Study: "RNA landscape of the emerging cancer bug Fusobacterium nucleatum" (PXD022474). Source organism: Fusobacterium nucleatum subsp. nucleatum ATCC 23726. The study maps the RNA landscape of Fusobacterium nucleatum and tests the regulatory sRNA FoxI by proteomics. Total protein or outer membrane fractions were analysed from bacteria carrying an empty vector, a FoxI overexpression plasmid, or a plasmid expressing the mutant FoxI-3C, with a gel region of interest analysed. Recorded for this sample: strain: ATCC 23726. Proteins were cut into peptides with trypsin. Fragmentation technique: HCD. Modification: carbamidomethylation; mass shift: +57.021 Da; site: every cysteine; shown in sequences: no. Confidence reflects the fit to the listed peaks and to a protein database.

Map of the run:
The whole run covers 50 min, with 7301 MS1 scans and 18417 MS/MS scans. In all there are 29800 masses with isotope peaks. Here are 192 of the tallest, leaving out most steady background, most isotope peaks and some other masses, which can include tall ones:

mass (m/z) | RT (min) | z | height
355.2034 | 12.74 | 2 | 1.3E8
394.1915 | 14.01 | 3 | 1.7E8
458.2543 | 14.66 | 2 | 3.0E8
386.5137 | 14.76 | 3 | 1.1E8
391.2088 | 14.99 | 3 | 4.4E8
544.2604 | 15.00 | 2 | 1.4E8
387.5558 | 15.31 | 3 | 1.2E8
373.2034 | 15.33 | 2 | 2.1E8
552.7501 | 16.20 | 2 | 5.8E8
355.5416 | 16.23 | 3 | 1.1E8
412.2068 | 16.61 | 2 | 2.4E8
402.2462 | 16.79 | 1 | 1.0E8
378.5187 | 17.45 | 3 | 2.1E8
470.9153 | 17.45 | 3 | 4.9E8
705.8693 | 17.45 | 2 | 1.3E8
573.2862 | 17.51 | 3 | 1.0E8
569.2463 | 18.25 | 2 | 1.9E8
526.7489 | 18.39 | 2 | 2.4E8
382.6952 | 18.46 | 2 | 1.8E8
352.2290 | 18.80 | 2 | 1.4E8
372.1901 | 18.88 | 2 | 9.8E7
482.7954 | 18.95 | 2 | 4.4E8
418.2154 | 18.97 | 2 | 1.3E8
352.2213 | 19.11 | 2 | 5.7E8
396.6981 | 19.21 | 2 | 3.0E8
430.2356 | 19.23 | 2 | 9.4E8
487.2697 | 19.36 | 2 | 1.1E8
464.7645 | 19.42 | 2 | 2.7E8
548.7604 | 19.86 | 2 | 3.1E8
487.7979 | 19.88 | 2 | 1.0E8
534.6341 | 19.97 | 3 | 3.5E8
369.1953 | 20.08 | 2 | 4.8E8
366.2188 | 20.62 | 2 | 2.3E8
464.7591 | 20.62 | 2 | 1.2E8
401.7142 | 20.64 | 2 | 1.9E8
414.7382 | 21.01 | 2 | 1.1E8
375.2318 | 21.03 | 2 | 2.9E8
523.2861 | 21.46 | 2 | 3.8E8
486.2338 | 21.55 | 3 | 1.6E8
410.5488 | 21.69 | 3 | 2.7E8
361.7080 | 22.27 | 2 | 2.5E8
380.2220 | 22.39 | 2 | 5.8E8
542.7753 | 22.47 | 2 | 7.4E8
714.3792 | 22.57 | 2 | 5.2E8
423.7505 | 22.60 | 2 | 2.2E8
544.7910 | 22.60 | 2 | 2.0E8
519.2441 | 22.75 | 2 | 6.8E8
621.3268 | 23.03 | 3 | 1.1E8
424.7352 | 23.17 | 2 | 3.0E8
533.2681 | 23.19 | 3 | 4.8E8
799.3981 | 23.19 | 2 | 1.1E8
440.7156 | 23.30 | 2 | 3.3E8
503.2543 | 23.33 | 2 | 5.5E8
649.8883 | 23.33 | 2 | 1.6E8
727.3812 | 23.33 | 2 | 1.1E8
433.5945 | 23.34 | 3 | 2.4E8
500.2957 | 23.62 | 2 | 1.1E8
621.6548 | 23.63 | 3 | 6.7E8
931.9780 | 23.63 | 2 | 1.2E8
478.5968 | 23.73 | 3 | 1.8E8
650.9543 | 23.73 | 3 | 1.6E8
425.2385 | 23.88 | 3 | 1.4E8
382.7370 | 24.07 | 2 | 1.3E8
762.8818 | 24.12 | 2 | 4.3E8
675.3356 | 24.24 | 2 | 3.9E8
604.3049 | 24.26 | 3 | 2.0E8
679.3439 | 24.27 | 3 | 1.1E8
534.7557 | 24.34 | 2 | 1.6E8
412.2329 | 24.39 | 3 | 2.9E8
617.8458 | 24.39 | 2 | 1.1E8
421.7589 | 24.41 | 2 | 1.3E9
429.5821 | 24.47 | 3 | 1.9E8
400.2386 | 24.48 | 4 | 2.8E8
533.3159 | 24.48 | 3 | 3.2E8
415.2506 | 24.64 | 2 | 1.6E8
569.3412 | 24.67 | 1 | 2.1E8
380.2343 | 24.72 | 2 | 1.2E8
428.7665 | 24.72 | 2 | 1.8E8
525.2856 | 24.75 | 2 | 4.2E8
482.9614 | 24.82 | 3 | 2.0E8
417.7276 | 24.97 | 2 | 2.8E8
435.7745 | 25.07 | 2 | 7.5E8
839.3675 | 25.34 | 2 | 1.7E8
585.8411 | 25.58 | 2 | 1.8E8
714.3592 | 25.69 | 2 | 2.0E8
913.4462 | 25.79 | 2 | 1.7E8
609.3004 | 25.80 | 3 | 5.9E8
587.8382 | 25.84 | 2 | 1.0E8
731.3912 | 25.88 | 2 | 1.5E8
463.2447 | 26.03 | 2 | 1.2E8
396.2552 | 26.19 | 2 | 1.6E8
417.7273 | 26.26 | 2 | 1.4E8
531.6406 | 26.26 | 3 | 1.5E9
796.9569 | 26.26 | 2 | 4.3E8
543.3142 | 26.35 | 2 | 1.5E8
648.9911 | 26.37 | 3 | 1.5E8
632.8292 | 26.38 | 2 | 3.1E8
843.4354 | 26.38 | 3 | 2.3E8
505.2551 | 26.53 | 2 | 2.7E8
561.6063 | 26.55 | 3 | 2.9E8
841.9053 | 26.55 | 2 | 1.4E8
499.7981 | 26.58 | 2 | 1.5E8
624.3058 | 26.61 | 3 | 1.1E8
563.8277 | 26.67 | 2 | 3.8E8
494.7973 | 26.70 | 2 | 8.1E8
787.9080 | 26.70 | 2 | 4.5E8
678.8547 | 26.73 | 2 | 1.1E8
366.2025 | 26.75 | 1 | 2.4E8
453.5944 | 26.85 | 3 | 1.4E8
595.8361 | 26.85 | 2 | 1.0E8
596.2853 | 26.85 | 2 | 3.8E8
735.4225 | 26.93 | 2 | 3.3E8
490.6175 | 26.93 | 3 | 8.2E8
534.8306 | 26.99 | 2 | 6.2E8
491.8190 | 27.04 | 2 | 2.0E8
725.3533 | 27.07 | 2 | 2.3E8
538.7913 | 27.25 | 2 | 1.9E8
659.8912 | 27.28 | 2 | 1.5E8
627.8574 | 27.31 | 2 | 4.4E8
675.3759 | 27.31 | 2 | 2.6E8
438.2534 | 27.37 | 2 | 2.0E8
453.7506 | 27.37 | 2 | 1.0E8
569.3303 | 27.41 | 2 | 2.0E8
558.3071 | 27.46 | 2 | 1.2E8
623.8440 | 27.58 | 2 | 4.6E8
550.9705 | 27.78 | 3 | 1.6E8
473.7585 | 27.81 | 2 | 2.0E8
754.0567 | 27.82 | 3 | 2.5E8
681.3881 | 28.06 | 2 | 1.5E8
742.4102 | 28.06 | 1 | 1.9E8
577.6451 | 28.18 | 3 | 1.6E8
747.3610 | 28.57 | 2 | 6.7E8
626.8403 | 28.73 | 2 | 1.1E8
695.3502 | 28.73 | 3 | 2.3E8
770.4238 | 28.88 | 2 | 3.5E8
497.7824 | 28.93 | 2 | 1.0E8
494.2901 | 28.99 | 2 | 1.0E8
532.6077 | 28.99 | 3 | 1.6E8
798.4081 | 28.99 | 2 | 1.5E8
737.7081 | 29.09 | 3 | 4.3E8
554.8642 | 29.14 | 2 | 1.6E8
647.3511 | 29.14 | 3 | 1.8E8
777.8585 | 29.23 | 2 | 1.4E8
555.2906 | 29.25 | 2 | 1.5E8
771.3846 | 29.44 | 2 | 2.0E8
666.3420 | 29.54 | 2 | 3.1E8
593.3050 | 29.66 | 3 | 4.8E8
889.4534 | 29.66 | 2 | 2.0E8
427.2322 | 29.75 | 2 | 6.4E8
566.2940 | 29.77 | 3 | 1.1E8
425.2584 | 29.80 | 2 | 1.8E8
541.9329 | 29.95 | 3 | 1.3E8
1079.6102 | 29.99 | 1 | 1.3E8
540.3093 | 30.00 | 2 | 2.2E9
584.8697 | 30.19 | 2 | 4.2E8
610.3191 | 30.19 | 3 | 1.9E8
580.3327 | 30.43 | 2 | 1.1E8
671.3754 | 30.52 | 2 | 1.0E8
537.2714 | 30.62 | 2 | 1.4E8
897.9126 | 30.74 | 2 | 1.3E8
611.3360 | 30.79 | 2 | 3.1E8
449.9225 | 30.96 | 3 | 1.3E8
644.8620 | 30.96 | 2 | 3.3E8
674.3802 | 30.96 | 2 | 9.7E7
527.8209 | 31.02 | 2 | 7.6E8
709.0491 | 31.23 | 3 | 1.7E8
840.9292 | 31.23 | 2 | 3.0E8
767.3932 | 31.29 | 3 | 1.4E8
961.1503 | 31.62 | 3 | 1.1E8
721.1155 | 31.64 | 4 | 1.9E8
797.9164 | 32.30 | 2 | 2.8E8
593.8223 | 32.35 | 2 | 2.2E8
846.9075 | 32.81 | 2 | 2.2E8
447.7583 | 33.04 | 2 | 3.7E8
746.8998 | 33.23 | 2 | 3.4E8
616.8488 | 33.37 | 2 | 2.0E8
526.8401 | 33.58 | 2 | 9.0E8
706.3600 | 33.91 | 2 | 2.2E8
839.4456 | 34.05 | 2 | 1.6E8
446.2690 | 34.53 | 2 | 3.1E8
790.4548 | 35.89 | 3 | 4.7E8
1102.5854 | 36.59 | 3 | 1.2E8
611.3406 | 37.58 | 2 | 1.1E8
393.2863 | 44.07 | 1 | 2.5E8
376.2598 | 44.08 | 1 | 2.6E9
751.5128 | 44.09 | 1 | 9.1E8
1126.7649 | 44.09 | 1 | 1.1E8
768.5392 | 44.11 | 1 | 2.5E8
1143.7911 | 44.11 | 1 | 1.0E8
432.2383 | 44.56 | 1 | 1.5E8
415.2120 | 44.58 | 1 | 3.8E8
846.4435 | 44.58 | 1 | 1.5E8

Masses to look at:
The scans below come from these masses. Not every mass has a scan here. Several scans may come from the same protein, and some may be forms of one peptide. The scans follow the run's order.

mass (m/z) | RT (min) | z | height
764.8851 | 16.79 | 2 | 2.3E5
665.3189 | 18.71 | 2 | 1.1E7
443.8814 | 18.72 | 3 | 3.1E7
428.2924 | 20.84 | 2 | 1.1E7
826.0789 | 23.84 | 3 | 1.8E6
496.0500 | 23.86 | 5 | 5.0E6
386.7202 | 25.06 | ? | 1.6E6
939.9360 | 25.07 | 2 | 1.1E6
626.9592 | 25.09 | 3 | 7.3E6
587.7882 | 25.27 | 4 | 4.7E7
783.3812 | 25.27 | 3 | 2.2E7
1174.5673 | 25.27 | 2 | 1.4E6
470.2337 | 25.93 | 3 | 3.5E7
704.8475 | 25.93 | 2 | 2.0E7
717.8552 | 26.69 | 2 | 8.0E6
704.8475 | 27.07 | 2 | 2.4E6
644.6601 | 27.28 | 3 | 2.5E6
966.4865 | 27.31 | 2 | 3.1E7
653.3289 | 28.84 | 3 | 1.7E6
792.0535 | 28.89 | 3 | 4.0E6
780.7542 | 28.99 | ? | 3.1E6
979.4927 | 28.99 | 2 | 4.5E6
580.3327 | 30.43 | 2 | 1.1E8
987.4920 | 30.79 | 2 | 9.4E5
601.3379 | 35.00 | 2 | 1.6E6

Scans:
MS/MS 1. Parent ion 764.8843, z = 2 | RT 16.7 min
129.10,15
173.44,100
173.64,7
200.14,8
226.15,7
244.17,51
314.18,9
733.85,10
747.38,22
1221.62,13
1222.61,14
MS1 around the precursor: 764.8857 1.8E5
Peptide call: AKNIAM[+15.9949]HVAAM[+15.9949]DPK, fairly high
Assigned peaks:
- 129.10: y1-H2O
- 200.14: b2
- 244.17: y2
- 314.18: b3
- 747.38: y7

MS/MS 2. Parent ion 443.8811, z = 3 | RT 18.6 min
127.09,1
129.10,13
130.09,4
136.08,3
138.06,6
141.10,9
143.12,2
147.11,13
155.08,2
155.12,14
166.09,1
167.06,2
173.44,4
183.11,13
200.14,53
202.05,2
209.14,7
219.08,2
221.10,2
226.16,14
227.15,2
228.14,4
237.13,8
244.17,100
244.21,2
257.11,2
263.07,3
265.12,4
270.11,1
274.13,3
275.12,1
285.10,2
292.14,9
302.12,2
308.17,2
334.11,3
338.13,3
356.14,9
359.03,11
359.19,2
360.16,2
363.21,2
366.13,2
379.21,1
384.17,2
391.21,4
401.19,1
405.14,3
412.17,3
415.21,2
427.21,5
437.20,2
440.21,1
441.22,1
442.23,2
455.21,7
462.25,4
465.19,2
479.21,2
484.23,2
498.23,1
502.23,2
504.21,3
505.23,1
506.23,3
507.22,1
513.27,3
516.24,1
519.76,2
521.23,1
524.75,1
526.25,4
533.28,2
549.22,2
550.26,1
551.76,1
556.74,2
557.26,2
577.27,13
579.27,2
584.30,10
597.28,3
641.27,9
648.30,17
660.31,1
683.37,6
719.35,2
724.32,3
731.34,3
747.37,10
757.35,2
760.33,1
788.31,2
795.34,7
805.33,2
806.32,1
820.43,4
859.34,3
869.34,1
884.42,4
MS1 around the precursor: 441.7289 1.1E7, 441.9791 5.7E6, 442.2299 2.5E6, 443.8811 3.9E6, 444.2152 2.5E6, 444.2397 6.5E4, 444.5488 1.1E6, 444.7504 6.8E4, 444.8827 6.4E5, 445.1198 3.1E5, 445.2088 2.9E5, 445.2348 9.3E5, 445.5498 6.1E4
Peptide call: NIAM[+15.9949]HVAAM[+15.9949]DPK, high
Assigned peaks:
- 129.10: y1-H2O
- 130.09: y1-NH3
- 147.11: y1
- 200.14: a2
- 219.08: internal-AM[+15.9949]
- 226.16: y2-H2O
- 228.14: b2
- 237.13: internal-HV
- 244.17: y2
- 257.11: internal-M[+15.9949]H-CO
- 263.07: internal-M[+15.9949]D
- 285.10: internal-M[+15.9949]H
- 292.14: b5²⁺
- 308.17: internal-HVA
- 334.11: internal-AM[+15.9949]D
- 356.14: internal-AM[+15.9949]H
- 359.19: y3
- 405.14: internal-AAM[+15.9949]D
- 442.23: y4-CH4SO
- 455.21: internal-AM[+15.9949]HV
- 506.23: y4
- 513.27: y5-CH4SO
- 516.24: y9²⁺
- 519.76: y10-CH4SO²⁺
- 551.76: y10²⁺
- 577.27: y5
- 584.30: y6-CH4SO
- 648.30: y6
- 747.37: y7
- 884.42: y8

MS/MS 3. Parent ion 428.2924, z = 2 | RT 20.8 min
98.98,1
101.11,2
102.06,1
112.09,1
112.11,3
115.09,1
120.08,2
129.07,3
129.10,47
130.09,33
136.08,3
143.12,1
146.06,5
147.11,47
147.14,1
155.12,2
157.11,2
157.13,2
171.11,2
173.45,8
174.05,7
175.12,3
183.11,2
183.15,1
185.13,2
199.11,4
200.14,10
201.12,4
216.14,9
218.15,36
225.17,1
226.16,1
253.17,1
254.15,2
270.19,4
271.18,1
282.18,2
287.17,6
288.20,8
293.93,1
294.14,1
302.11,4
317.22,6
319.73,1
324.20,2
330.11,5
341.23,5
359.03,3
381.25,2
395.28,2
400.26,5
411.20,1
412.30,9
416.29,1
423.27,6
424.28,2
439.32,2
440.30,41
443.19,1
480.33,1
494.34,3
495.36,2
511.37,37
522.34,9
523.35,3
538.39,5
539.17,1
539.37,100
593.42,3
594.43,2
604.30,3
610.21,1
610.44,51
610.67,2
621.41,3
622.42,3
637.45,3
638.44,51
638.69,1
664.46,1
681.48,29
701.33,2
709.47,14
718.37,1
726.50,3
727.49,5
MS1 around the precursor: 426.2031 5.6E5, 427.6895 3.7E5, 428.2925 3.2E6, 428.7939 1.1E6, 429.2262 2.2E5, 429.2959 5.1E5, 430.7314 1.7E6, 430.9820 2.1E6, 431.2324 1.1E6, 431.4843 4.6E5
Peptide call: RLAVVVAK, high
Assigned peaks:
- 101.11: immonium K
- 112.09: immonium R-NH3
- 129.10: y1-H2O
- 130.09: y1-NH3
- 143.12: internal-AV-CO
- 147.11: y1
- 157.13: internal-LA-CO
- 171.11: internal-AV
- 185.13: internal-LA
- 200.14: y2-H2O
- 201.12: y2-NH3
- 218.15: y2
- 253.17: b2-NH3
- 317.22: y3
- 341.23: b3
- 412.30: a4
- 416.29: y4
- 423.27: b4-NH3
- 440.30: b4
- 511.37: a5
- 522.34: b5-NH3
- 539.37: b5
- 610.44: a6
- 621.41: b6-NH3
- 638.44: b6
- 681.48: a7
- 709.47: b7

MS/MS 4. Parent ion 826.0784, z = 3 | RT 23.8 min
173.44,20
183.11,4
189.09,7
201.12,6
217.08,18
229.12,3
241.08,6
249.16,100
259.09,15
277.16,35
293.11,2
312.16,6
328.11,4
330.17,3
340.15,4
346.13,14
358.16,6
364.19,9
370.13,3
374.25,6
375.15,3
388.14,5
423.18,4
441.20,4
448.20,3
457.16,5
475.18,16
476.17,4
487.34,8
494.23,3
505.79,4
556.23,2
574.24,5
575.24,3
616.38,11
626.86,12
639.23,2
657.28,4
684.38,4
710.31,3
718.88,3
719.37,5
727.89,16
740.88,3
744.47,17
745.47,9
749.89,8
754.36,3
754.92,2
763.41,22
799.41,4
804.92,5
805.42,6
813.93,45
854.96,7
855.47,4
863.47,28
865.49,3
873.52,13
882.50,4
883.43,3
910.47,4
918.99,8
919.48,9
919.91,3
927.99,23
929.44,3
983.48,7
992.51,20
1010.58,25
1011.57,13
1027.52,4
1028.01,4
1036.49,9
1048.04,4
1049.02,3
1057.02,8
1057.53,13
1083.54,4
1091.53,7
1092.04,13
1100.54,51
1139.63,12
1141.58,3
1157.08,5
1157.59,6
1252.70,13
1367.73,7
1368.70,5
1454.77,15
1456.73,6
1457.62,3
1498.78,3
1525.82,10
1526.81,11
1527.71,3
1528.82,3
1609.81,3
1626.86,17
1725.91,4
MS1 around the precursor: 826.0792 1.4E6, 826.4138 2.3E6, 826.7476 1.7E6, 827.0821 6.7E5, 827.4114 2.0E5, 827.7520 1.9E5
Peptide call: YLSEEEVTASDLEHEKEIARK, high
Assigned peaks:
- 183.11: internal-LS-H2O
- 189.09: internal-SE-CO
- 201.12: internal-LS
- 217.08: internal-SE
- 229.12: internal-EV
- 241.08: internal-EE-H2O
- 249.16: a2
- 259.09: internal-EE
- 277.16: b2
- 312.16: internal-LSE-H2O
- 328.11: internal-SEE-H2O
- 330.17: internal-LSE
- 346.13: internal-SEE
- 358.16: internal-EEV
- 364.19: b3
- 370.13: internal-EEE-H2O
- 374.25: y3
- 388.14: internal-EEE
- 487.34: y4
- 505.79: y8²⁺
- 616.38: y5
- 626.86: y10²⁺
- 684.38: y11²⁺
- 718.88: y12-H2O²⁺
- 719.37: y12-NH3²⁺
- 727.89: y12²⁺
- 744.47: y6
- 763.41: y13²⁺
- 804.92: y14-H2O²⁺
- 805.42: y14-NH3²⁺
- 813.93: y14²⁺
- 854.96: y15-NH3²⁺
- 863.47: y15²⁺
- 873.52: y7
- 918.99: y16-H2O²⁺
- 919.48: y16-NH3²⁺
- 927.99: y16²⁺
- 992.51: y17²⁺
- 1010.58: y8
- 1048.04: y18-H2O²⁺
- 1057.02: y18²⁺
- 1057.53: y18²⁺+i
- 1091.53: y19-H2O²⁺
- 1092.04: y19-NH3²⁺
- 1100.54: y19²⁺
- 1139.63: y9
- 1157.08: y20²⁺
- 1252.70: y10
- 1367.73: y11
- 1454.77: y12
- 1525.82: y13
- 1609.81: y14-NH3
- 1626.86: y14
- 1725.91: y15

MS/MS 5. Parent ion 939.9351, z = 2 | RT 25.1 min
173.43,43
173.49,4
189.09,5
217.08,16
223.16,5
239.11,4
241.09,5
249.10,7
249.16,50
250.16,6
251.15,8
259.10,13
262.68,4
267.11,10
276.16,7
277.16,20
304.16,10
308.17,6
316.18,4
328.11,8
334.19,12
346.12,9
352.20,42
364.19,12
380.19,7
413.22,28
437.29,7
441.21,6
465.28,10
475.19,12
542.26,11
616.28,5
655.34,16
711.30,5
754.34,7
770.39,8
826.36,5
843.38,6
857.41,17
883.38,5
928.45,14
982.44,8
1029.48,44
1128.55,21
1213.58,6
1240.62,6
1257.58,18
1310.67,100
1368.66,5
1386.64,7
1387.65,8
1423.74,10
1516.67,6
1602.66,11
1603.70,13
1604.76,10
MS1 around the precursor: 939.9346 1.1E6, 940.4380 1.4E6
Against scan 4, this peptide measures about 597.36 Da lighter. The peaks in common include that scan's b2 and b3. Shifted by that mass: that scan's y7 to 276.16 (y2 here), y8 to 413.22 (y3 here), y9 to 542.26 (y4 here), y10 to 655.34 (y5 here), y12 to 857.41 (y7 here).
Peptide call: YLSEEEVTASDLEHEK, high
Assigned peaks:
- 249.16: a2
- 276.16: y2
- 277.16: b2
- 364.19: b3
- 380.19: internal-LEH
- 413.22: y3
- 542.26: y4
- 655.34: y5
- 857.41: y7
- 928.45: y8
- 1029.48: y9
- 1128.55: y10
- 1257.58: y11
- 1386.64: y12
- 1387.65: y12+i
- 1603.70: b14

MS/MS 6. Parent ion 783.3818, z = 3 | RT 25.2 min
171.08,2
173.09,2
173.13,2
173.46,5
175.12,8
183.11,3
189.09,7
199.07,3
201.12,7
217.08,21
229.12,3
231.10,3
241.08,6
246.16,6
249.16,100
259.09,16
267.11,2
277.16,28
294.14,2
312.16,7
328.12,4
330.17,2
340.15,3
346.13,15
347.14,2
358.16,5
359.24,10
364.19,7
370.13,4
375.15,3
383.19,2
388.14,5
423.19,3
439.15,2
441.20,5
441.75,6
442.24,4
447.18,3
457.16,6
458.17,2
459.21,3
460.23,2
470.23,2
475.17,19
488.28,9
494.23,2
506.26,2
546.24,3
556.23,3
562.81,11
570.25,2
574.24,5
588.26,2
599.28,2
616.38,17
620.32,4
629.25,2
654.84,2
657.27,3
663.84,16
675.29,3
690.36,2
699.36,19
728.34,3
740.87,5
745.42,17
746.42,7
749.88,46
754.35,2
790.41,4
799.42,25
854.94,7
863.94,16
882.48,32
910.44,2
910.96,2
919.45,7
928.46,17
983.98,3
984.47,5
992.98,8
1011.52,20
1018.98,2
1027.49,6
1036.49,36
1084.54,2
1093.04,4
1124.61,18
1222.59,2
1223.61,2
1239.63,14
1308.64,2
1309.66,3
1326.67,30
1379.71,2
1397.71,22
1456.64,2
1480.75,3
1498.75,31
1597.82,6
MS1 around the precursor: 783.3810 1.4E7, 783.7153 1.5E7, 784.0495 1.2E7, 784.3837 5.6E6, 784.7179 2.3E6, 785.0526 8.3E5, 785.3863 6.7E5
Against scan 4, this peptide measures about 128.09 Da lighter. Shared peaks include that scan's b2 and b3. Shifted by that mass: scan 4's y3 to 246.16 (y2 here), y4 to 359.24 (y3 here), y6 to 616.38 (y5 here), y7 to 745.42 (y6 here), y8 to 882.48 (y7 here).
Peptide call: YLSEEEVTASDLEHEKEIAR, high
Assigned peaks:
- 173.09: internal-TA
- 173.13: internal-LS-CO
- 175.12: y1
- 183.11: internal-LS-H2O
- 189.09: internal-SE-CO
- 199.07: internal-SE-H2O
- 201.12: internal-LS
- 217.08: internal-SE
- 229.12: internal-EV
- 231.10: internal-EE-CO
- 241.08: internal-EE-H2O
- 246.16: y2
- 249.16: a2
- 259.09: internal-EE
- 267.11: internal-EH
- 277.16: b2
- 312.16: internal-LSE-H2O
- 328.12: internal-SEE-H2O
- 330.17: internal-LSE
- 340.15: internal-EEV-H2O
- 346.13: internal-SEE
- 358.16: internal-EEV
- 359.24: y3
- 364.19: b3
- 370.13: internal-EEE-H2O
- 375.15: internal-TASD
- 388.14: internal-EEE
- 441.75: y7²⁺
- 459.21: internal-LSEE
- 488.28: y4
- 506.26: y8²⁺
- 562.81: y9²⁺
- 616.38: y5
- 620.32: y10²⁺
- 654.84: y11-H2O²⁺
- 663.84: y11²⁺
- 690.36: y12-H2O²⁺
- 699.36: y12²⁺
- 740.87: y13-H2O²⁺
- 745.42: y6
- 749.88: y13²⁺
- 790.41: y14-H2O²⁺
- 799.42: y14²⁺
- 854.94: y15-H2O²⁺
- 863.94: y15²⁺
- 882.48: y7
- 919.45: y16-H2O²⁺
- 928.46: y16²⁺
- 983.98: y17-H2O²⁺
- 984.47: y17-NH3²⁺
- 992.98: y17²⁺
- 1011.52: y8
- 1027.49: y18-H2O²⁺
- 1036.49: y18²⁺
- 1084.54: y19-NH3²⁺
- 1093.04: y19²⁺
- 1124.61: y9
- 1239.63: y10
- 1326.67: y11
- 1397.71: y12
- 1480.75: y13-H2O
- 1498.75: y13
- 1597.82: y14

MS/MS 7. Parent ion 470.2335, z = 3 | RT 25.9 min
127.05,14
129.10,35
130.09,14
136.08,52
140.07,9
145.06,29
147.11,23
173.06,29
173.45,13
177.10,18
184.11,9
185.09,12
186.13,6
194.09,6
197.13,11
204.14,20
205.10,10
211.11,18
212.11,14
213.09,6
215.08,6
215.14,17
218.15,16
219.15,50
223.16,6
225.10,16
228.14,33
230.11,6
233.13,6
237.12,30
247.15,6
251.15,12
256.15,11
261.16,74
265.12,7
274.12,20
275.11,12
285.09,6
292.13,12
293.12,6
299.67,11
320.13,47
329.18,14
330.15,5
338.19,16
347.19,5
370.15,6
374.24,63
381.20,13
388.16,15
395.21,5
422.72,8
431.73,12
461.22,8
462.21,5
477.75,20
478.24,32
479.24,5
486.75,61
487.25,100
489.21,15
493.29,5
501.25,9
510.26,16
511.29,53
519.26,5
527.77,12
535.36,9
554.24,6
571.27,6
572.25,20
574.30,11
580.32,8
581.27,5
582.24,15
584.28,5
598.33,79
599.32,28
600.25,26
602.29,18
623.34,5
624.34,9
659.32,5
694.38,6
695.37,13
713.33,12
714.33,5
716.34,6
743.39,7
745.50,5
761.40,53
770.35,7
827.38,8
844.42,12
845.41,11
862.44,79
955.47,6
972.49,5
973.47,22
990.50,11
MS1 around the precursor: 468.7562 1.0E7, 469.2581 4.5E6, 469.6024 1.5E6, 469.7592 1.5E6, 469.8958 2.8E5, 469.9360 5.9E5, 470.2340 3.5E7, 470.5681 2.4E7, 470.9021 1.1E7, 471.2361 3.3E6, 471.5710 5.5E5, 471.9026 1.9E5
Peptide call: DGFVQTYSHLGGK, high
Assigned peaks:
- 129.10: y1-H2O
- 130.09: y1-NH3
- 136.08: immonium Y
- 145.06: a2
- 147.11: y1
- 173.06: b2
- 177.10: internal-GF-CO
- 186.13: y2-H2O
- 204.14: y2
- 205.10: internal-GF
- 212.11: internal-QT-H2O
- 219.15: internal-FV-CO
- 223.16: internal-HL-CO
- 225.10: internal-SH
- 228.14: internal-VQ
- 230.11: internal-QT
- 237.12: internal-TY-CO
- 247.15: internal-FV
- 251.15: internal-HL
- 256.15: y5²⁺
- 261.16: y3
- 265.12: internal-TY
- 292.13: a3
- 299.67: y6²⁺
- 320.13: b3
- 329.18: internal-VQT
- 338.19: internal-SHL
- 370.15: internal-YSH-H2O
- 374.24: y4
- 381.20: y7²⁺
- 388.16: internal-YSH
- 395.21: internal-SHLG
- 422.72: y8-H2O²⁺
- 431.73: y8²⁺
- 486.75: y9-H2O²⁺
- 487.25: y9-NH3²⁺
- 489.21: internal-TYSH
- 501.25: internal-YSHL
- 580.32: y6-H2O
- 598.33: y6
- 743.39: y7-H2O
- 761.40: y7
- 845.41: y8-NH3
- 862.44: y8
- 972.49: y9-H2O
- 973.47: y9-NH3
- 990.50: y9

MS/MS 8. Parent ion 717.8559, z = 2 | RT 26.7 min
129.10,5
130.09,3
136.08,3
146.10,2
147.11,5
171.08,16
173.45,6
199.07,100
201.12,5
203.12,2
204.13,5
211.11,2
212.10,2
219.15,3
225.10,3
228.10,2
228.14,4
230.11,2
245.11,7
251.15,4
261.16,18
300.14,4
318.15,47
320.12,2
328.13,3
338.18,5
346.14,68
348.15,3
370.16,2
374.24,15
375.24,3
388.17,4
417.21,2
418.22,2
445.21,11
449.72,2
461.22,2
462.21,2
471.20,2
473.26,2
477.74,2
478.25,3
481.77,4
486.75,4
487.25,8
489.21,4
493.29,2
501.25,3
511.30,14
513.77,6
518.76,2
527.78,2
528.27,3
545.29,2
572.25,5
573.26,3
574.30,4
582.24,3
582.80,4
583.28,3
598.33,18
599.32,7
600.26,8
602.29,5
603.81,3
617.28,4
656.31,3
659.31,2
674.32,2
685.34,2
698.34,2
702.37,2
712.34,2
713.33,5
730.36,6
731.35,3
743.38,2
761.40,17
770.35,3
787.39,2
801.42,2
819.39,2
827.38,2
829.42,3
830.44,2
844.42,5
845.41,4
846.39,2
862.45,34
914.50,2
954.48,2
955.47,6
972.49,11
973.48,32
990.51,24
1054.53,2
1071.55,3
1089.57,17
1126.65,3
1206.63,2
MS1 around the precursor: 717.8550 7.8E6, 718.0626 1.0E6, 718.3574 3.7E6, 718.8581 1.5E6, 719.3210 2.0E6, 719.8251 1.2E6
Against scan 7, this peptide measures about 26.02 Da heavier. Shared peaks include scan 7's y1, y2, y3, y4, y6, y7, y8 and y9. Shifted by that mass: that scan's b2 to 199.07, b3 to 346.14.
Peptide call: [+26.0157]-DGFVQTYSHLGGK, fairly high
Assigned peaks:
- 129.10: y1-H2O
- 130.09: y1-NH3
- 136.08: immonium Y
- 147.11: y1
- 171.08: a2
- 199.07: b2
- 204.13: y2
- 212.10: internal-QT-H2O
- 225.10: internal-SH
- 228.14: internal-VQ
- 230.11: internal-QT
- 251.15: internal-HL
- 261.16: y3
- 318.15: a3
- 328.13: b3-H2O
- 338.18: internal-SHL
- 346.14: b3
- 374.24: y4
- 388.17: internal-YSH
- 417.21: a4
- 445.21: b4
- 486.75: y9-H2O²⁺
- 487.25: y9-NH3²⁺
- 489.21: internal-TYSH
- 501.25: internal-YSHL
- 511.30: y5
- 545.29: y10²⁺
- 573.26: b5
- 598.33: y6
- 656.31: b6-H2O
- 674.32: b6
- 743.38: y7-H2O
- 761.40: y7
- 844.42: y8-H2O
- 845.41: y8-NH3
- 862.45: y8
- 972.49: y9-H2O
- 973.48: y9-NH3
- 990.51: y9
- 1071.55: y10-H2O
- 1089.57: y10

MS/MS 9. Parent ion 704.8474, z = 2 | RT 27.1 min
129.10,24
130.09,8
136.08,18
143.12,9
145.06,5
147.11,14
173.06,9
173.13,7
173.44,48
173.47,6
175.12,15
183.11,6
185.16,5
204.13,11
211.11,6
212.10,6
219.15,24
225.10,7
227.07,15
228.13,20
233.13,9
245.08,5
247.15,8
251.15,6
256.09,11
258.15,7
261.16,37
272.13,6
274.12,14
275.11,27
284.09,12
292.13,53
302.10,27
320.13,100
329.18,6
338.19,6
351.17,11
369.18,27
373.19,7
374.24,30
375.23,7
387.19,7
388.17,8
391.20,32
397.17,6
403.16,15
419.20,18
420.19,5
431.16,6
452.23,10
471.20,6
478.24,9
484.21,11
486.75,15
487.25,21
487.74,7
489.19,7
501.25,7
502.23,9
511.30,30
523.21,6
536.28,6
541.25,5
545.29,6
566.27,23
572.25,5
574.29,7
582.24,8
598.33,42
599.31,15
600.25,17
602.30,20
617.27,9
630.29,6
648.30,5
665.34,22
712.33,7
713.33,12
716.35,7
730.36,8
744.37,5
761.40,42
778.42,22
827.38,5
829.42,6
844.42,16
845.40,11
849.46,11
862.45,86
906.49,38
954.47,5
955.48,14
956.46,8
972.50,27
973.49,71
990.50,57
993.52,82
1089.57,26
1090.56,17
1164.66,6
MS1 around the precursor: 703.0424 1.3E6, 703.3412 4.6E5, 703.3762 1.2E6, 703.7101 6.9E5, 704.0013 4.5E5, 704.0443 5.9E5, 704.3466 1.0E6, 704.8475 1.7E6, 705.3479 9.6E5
The same neutral mass as scan 7, at another charge. Recurring here: that scan's y1, y2, y3, y4, y6, y7, y8 and y9.
Peptide call: DGFVQTYSHLGGK, high
Assigned peaks:
- 129.10: y1-H2O
- 130.09: y1-NH3
- 136.08: immonium Y
- 145.06: a2
- 147.11: y1
- 173.06: b2
- 204.13: y2
- 219.15: internal-FV-CO
- 228.13: internal-VQ
- 247.15: internal-FV
- 251.15: internal-HL
- 261.16: y3
- 292.13: a3
- 320.13: b3
- 329.18: internal-VQT
- 374.24: y4
- 388.17: internal-YSH
- 391.20: a4
- 419.20: b4
- 486.75: y9-H2O²⁺
- 501.25: internal-YSHL
- 511.30: y5
- 536.28: y10-H2O²⁺
- 545.29: y10²⁺
- 598.33: y6
- 630.29: b6-H2O
- 648.30: b6
- 744.37: y7-NH3
- 761.40: y7
- 862.45: y8
- 972.50: y9-H2O
- 973.49: y9-NH3
- 990.50: y9
- 1089.57: y10

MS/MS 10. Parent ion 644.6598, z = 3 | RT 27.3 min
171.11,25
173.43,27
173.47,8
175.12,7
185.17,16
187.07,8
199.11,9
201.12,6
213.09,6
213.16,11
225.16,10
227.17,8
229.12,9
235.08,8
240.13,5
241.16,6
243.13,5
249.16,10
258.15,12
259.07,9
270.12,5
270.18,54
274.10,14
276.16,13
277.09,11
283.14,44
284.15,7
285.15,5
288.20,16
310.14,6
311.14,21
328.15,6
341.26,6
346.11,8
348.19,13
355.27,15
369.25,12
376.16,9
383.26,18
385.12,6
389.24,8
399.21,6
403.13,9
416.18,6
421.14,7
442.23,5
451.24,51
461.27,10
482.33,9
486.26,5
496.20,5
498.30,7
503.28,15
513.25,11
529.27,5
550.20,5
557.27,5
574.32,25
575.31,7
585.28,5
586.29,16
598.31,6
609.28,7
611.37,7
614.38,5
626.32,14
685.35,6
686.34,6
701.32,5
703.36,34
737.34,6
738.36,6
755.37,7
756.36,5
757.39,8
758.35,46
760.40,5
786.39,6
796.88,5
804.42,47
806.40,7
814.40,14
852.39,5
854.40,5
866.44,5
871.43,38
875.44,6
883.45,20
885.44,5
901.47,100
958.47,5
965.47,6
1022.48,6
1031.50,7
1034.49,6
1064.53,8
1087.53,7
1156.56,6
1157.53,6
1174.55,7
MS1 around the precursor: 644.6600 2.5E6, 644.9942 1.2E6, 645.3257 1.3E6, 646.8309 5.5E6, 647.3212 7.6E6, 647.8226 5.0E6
Peptide call: LGVIVEM[+15.9949]SGEPTEANLEK, high
Assigned peaks:
- 171.11: b2
- 185.17: internal-VI-CO
- 187.07: internal-GE
- 199.11: internal-PT
- 201.12: internal-VE-CO
- 213.16: internal-VI
- 229.12: internal-VE
- 235.08: internal-M[+15.9949]S
- 243.13: internal-LE
- 258.15: y2-H2O
- 259.07: internal-EM[+15.9949]-H2O
- 270.18: b3
- 274.10: internal-SGE
- 276.16: y2
- 277.09: internal-EM[+15.9949]
- 355.27: a4
- 369.25: internal-GVIV
- 376.16: internal-VEM[+15.9949]
- 383.26: b4
- 389.24: y3
- 416.18: internal-TEAN
- 421.14: internal-EM[+15.9949]SG
- 442.23: y8-H2O²⁺
- 451.24: y8²⁺
- 482.33: b5
- 486.26: y4-NH3
- 503.28: y4
- 574.32: y5
- 611.37: b6
- 626.32: internal-PTEANL
- 685.35: y6-H2O
- 686.34: y6-NH3
- 703.36: y6
- 786.39: y7-H2O
- 804.42: y7
- 883.45: y8-H2O
- 901.47: y8
- 1031.50: b10
- 1087.53: y10
- 1156.56: y11-H2O
- 1157.53: y11-NH3
- 1174.55: y11

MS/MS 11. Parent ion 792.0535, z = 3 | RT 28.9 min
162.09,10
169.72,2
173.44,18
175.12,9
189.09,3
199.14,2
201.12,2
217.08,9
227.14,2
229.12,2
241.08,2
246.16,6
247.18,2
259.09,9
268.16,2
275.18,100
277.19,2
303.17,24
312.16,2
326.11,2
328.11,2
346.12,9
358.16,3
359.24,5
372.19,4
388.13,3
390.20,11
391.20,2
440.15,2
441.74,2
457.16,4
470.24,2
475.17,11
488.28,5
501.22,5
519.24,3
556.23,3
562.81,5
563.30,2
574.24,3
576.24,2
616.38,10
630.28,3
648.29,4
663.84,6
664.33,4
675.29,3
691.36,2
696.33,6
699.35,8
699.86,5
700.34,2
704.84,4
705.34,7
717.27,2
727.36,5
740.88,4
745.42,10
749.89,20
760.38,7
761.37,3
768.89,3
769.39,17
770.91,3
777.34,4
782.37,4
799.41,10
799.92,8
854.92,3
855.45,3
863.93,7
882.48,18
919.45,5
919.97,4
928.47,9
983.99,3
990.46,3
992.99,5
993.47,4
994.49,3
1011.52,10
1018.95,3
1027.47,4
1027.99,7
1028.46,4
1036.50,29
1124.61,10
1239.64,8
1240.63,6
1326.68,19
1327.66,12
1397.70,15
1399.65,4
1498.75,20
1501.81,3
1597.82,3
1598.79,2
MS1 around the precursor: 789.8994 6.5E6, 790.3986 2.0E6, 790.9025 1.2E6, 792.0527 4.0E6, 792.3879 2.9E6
Relative to scan 6, the neutral mass is about 26.02 Da heavier. The peaks in common include that scan's y13, y13²⁺, y14, y14²⁺, y15²⁺, y16²⁺, y17²⁺ and y18²⁺. Moved by the same mass: scan 6's b2 to 303.17, b3 to 390.20.
Peptide call: [+26.0157]-YLSEEEVTASDLEHEKEIAR, fairly high
Assigned peaks:
- 162.09: a1
- 175.12: y1
- 189.09: internal-SE-CO
- 201.12: internal-LS
- 217.08: internal-SE
- 241.08: internal-EE-H2O
- 246.16: y2
- 259.09: internal-EE
- 275.18: a2
- 303.17: b2
- 346.12: internal-SEE
- 359.24: y3
- 372.19: b3-H2O
- 390.20: b3
- 441.74: y7²⁺
- 475.17: internal-SEEE
- 488.28: y4
- 519.24: b4
- 562.81: y9²⁺
- 616.38: y5
- 630.28: b5-H2O
- 648.29: b5
- 663.84: y11²⁺
- 699.35: y12²⁺
- 740.88: y13-H2O²⁺
- 745.42: y6
- 749.89: y13²⁺
- 777.34: b6
- 799.41: y14²⁺
- 854.92: y15-H2O²⁺
- 863.93: y15²⁺
- 882.48: y7
- 919.45: y16-H2O²⁺
- 928.47: y16²⁺
- 983.99: y17-H2O²⁺
- 992.99: y17²⁺
- 994.49: y8-NH3
- 1011.52: y8
- 1027.47: y18-H2O²⁺
- 1027.99: y18-NH3²⁺
- 1036.50: y18²⁺
- 1124.61: y9
- 1239.64: y10
- 1326.68: y11
- 1397.70: y12
- 1498.75: y13
- 1597.82: y14

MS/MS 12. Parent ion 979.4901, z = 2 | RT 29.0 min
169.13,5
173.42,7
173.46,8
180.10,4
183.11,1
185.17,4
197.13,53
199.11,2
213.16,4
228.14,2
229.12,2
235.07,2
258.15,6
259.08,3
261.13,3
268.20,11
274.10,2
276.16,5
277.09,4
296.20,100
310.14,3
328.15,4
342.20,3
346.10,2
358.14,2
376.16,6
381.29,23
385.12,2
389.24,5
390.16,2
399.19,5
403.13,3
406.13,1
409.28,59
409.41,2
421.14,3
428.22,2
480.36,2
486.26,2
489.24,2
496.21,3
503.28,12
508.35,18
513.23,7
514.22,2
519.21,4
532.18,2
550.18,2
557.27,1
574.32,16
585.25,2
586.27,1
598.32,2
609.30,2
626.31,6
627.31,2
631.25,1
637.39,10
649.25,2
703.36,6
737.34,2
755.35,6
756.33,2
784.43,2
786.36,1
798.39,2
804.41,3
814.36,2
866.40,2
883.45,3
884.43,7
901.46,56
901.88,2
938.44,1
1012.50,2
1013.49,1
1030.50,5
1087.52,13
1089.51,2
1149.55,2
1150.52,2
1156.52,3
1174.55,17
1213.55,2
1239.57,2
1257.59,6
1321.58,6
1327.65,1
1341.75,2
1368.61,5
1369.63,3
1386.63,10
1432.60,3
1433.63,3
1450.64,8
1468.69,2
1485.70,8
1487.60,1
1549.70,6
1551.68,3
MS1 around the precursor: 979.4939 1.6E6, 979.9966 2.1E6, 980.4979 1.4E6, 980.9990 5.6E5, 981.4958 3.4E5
Relative to scan 10, the neutral mass is about 26.01 Da heavier. Recurring here: scan 10's y3, y4, y5, y6, y7, y8, y10 and y11. Shifted by that mass: scan 10's b3 to 296.20, b4 to 409.28, b5 to 508.35, b6 to 637.39.
Peptide call: [+26.0157]-LGVIVEM[+15.9949]SGEPTEANLEK, fairly high
Assigned peaks:
- 169.13: a2
- 185.17: internal-VI-CO
- 197.13: b2
- 199.11: internal-PT
- 213.16: internal-VI
- 228.14: internal-NL
- 229.12: internal-VE
- 235.07: internal-M[+15.9949]S
- 258.15: y2-H2O
- 268.20: a3
- 274.10: internal-SGE
- 276.16: y2
- 277.09: internal-EM[+15.9949]
- 296.20: b3
- 310.14: internal-EPT-H2O
- 328.15: internal-EPT
- 342.20: internal-IVE
- 358.14: internal-VEM[+15.9949]-H2O
- 376.16: internal-VEM[+15.9949]
- 381.29: a4
- 389.24: y3
- 399.19: internal-PTEA
- 409.28: b4
- 421.14: internal-EM[+15.9949]SG
- 480.36: a5
- 486.26: y4-NH3
- 489.24: internal-IVEM[+15.9949]
- 503.28: y4
- 508.35: b5
- 513.23: internal-PTEAN
- 574.32: y5
- 626.31: internal-PTEANL
- 637.39: b6
- 703.36: y6
- 784.43: b7
- 804.41: y7
- 883.45: y8-H2O
- 884.43: y8-NH3
- 901.46: y8
- 1012.50: y9-H2O
- 1013.49: y9-NH3
- 1030.50: y9
- 1087.52: y10
- 1174.55: y11
- 1321.58: y12
- 1433.63: y13-NH3
- 1450.64: y13
- 1485.70: y14-CH4SO
- 1549.70: y14

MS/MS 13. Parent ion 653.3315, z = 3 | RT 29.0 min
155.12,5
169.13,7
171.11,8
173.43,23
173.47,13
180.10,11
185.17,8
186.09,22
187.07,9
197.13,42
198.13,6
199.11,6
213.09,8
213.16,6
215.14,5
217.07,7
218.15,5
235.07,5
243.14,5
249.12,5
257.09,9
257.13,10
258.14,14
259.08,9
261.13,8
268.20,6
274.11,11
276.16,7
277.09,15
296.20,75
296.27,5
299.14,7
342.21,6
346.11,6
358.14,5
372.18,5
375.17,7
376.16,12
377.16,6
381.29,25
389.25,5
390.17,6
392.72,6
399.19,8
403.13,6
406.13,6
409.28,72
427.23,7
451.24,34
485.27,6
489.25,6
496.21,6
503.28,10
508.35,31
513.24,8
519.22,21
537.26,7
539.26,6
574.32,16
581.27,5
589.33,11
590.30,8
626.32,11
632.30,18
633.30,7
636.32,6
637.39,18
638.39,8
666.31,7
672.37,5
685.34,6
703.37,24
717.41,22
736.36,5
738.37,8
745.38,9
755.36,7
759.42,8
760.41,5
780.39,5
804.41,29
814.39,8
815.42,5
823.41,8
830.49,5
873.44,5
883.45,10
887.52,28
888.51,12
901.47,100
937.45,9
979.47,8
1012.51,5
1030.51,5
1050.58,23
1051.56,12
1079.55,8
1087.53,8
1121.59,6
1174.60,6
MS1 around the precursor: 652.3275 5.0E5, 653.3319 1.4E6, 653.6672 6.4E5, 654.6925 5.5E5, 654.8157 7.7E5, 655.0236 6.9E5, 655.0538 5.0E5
The same neutral mass as scan 12, at another charge and at about the same time. The peaks in common include scan 12's y3, y4, y5, y6, y7, y8, y9 and y10.
Peptide call: [+26.0157]-LGVIVEM[+15.9949]SGEPTEANLEK, fairly high
Assigned peaks:
- 169.13: a2
- 171.11: internal-PT-CO
- 185.17: internal-VI-CO
- 186.09: internal-AN
- 187.07: internal-GE
- 197.13: b2
- 199.11: internal-PT
- 213.16: internal-VI
- 217.07: internal-M[+15.9949]S-H2O
- 235.07: internal-M[+15.9949]S
- 243.14: y4-H2O²⁺
- 258.14: y2-H2O
- 268.20: a3
- 274.11: internal-SGE
- 276.16: y2
- 277.09: internal-EM[+15.9949]
- 296.20: b3
- 342.21: internal-IVE
- 381.29: a4
- 389.25: y3
- 409.28: b4
- 451.24: y8²⁺
- 485.27: y4-H2O
- 503.28: y4
- 508.35: b5
- 574.32: y5
- 626.32: internal-PTEANL
- 637.39: b6
- 685.34: y6-H2O
- 703.37: y6
- 804.41: y7
- 883.45: y8-H2O
- 901.47: y8
- 1012.51: y9-H2O
- 1030.51: y9
- 1087.53: y10

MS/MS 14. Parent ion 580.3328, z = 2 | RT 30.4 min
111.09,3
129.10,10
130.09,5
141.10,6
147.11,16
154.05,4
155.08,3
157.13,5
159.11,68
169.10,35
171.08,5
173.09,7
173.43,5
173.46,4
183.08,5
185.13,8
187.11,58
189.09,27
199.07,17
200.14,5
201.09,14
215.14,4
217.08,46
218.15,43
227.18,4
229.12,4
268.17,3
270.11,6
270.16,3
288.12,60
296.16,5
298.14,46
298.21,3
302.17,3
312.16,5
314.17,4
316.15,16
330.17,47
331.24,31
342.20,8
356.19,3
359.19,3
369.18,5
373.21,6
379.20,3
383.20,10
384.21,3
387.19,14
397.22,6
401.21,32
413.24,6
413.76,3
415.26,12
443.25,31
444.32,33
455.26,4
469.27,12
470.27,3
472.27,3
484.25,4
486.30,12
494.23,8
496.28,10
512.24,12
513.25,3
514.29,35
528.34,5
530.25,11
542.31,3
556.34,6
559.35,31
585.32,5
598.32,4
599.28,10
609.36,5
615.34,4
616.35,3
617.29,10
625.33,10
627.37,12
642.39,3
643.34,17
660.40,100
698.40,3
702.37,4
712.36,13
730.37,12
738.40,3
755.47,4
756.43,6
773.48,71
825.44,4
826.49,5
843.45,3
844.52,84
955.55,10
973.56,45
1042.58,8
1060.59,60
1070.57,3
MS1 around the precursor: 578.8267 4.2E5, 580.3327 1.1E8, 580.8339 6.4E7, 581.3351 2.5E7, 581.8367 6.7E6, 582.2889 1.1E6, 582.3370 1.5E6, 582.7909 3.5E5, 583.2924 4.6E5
Peptide call: VSEALTDLIAK, high
Assigned peaks:
- 129.10: y1-H2O
- 130.09: y1-NH3
- 147.11: y1
- 157.13: internal-AL-CO
- 159.11: a2
- 169.10: b2-H2O
- 173.09: internal-EA-CO
- 183.08: internal-EA-H2O
- 185.13: internal-AL
- 187.11: b2
- 189.09: internal-SE-CO
- 199.07: internal-SE-H2O
- 200.14: y2-H2O
- 201.09: internal-EA
- 215.14: internal-LT
- 217.08: internal-SE
- 218.15: y2
- 227.18: internal-LI
- 229.12: internal-DL
- 270.11: internal-SEA-H2O
- 288.12: internal-SEA
- 296.16: internal-EAL-H2O
- 298.14: b3-H2O
- 312.16: internal-LTD-H2O
- 314.17: internal-EAL
- 316.15: b3
- 330.17: internal-LTD
- 331.24: y3
- 342.20: internal-DLI
- 359.19: a4
- 369.18: b4-H2O
- 387.19: b4
- 401.21: internal-SEAL
- 413.24: internal-DLIA
- 413.76: y8-H2O²⁺
- 443.25: internal-LTDL
- 444.32: y4
- 559.35: y5
- 642.39: y6-H2O
- 660.40: y6
- 755.47: y7-H2O
- 773.48: y7
- 844.52: y8
- 955.55: y9-H2O
- 973.56: y9
- 1042.58: y10-H2O
- 1060.59: y10

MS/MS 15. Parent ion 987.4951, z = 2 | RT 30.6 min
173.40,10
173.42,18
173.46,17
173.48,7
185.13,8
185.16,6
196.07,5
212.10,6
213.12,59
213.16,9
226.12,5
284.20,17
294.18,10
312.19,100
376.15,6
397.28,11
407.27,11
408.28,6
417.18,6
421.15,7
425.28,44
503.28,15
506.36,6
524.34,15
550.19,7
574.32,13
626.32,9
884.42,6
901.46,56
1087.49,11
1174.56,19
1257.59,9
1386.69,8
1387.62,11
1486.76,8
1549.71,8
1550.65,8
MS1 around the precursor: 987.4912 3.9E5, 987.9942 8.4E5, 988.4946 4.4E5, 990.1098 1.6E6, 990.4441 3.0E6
Peptide call: [+42.0106]-LGVIVEM[+15.9949]SGEPTEANLEK, low
Assigned peaks:
- 185.13: a2
- 213.12: b2
- 284.20: a3
- 294.18: b3-H2O
- 312.19: b3
- 397.28: a4
- 407.27: b4-H2O
- 425.28: b4
- 503.28: y4
- 524.34: b5
- 574.32: y5
- 884.42: y8-NH3
- 901.46: y8
- 1174.56: y11
- 1257.59: y12-CH4SO
- 1549.71: y14

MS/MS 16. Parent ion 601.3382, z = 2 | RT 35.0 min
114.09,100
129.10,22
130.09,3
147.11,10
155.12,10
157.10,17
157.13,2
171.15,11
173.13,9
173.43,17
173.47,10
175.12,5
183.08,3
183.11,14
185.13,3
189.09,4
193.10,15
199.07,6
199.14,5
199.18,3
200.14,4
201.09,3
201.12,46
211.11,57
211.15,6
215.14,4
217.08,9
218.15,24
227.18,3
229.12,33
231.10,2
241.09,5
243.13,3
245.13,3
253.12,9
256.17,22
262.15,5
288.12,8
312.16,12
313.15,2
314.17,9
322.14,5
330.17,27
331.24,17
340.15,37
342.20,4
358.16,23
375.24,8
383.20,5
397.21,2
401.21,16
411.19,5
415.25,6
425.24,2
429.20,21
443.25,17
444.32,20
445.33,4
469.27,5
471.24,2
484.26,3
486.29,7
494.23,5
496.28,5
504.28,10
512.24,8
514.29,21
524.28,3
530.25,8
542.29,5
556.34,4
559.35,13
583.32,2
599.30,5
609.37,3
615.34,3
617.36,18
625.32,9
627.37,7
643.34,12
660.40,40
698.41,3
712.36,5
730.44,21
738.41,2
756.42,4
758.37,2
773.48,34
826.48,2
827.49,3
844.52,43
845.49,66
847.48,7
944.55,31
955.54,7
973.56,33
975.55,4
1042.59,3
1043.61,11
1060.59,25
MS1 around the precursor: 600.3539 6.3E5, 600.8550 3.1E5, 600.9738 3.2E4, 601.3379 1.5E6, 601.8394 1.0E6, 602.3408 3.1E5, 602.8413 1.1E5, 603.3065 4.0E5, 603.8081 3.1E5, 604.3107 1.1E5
Compared with scan 14, the neutral mass is about 42.01 Da heavier. Recurring here: scan 14's y3, y4, y5, y6, y7, y8, y9 and y10. Shifted by that mass: scan 14's b2 to 229.12, b3 to 358.16, b4 to 429.20.
Peptide call: [+42.0106]-VSEALTDLIAK, fairly high
Assigned peaks:
- 114.09: a1
- 129.10: y1-H2O
- 130.09: y1-NH3
- 147.11: y1
- 183.08: internal-EA-H2O
- 185.13: internal-AL
- 189.09: internal-SE-CO
- 199.07: internal-SE-H2O
- 199.18: internal-LI-CO
- 200.14: y2-H2O
- 201.09: internal-EA
- 201.12: a2
- 211.11: b2-H2O
- 215.14: internal-LT
- 217.08: internal-SE
- 218.15: y2
- 227.18: internal-LI
- 229.12: b2
- 288.12: internal-SEA
- 314.17: internal-EAL
- 330.17: a3
- 331.24: y3
- 340.15: b3-H2O
- 342.20: internal-DLI
- 358.16: b3
- 401.21: a4
- 411.19: b4-H2O
- 429.20: b4
- 443.25: internal-LTDL
- 444.32: y4
- 514.29: a5
- 524.28: b5-H2O
- 542.29: b5
- 559.35: y5
- 615.34: a6
- 625.32: b6-H2O
- 643.34: b6
- 660.40: y6
- 758.37: b7
- 773.48: y7
- 827.49: y8-NH3
- 844.52: y8
- 955.54: y9-H2O
- 973.56: y9
- 1042.59: y10-H2O
- 1060.59: y10

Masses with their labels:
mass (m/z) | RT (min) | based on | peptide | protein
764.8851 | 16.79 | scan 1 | AKNIAM[+15.9949]HVAAM[+15.9949]DPK | tsf
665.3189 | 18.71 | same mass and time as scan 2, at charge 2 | NIAM[+15.9949]HVAAM[+15.9949]DPK | tsf
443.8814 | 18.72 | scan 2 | NIAM[+15.9949]HVAAM[+15.9949]DPK | tsf
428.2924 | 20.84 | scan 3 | RLAVVVAK | tsf
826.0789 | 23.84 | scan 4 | YLSEEEVTASDLEHEKEIARK | tsf
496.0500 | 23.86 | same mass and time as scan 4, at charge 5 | YLSEEEVTASDLEHEKEIARK | tsf
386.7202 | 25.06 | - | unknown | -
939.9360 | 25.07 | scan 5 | YLSEEEVTASDLEHEK | tsf
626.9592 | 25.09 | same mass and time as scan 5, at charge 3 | YLSEEEVTASDLEHEK | tsf
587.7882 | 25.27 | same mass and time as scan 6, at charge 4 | YLSEEEVTASDLEHEKEIAR | tsf
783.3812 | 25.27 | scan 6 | YLSEEEVTASDLEHEKEIAR | tsf
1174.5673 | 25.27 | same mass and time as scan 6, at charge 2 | YLSEEEVTASDLEHEKEIAR | tsf
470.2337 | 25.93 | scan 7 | DGFVQTYSHLGGK | tsf
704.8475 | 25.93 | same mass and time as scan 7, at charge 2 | DGFVQTYSHLGGK | tsf
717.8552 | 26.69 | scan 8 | [+26.0157]-DGFVQTYSHLGGK | tsf
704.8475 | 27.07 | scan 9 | DGFVQTYSHLGGK | tsf
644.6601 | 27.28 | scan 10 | LGVIVEM[+15.9949]SGEPTEANLEK | tsf
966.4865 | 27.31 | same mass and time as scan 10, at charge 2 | LGVIVEM[+15.9949]SGEPTEANLEK | tsf
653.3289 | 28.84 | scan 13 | [+26.0157]-LGVIVEM[+15.9949]SGEPTEANLEK | tsf
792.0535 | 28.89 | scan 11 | [+26.0157]-YLSEEEVTASDLEHEKEIAR | tsf
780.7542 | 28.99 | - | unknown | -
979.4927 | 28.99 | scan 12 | [+26.0157]-LGVIVEM[+15.9949]SGEPTEANLEK | tsf
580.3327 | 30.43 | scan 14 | VSEALTDLIAK | tsf
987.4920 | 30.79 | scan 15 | [+42.0106]-LGVIVEM[+15.9949]SGEPTEANLEK (only a guess) | tsf, if the peptide is right
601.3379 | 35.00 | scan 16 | [+42.0106]-VSEALTDLIAK | tsf

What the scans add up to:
- Scans 1, 2, 3, 4, 5, 6, 7, 8, 9, 10, 11, 12, 13, 14 and 16: 9 peptides of Elongation factor Ts (tsf, Q8R600). These scans cover residues 124-134 and 143-216 of its 297 residues. Scan 15 may belong here too.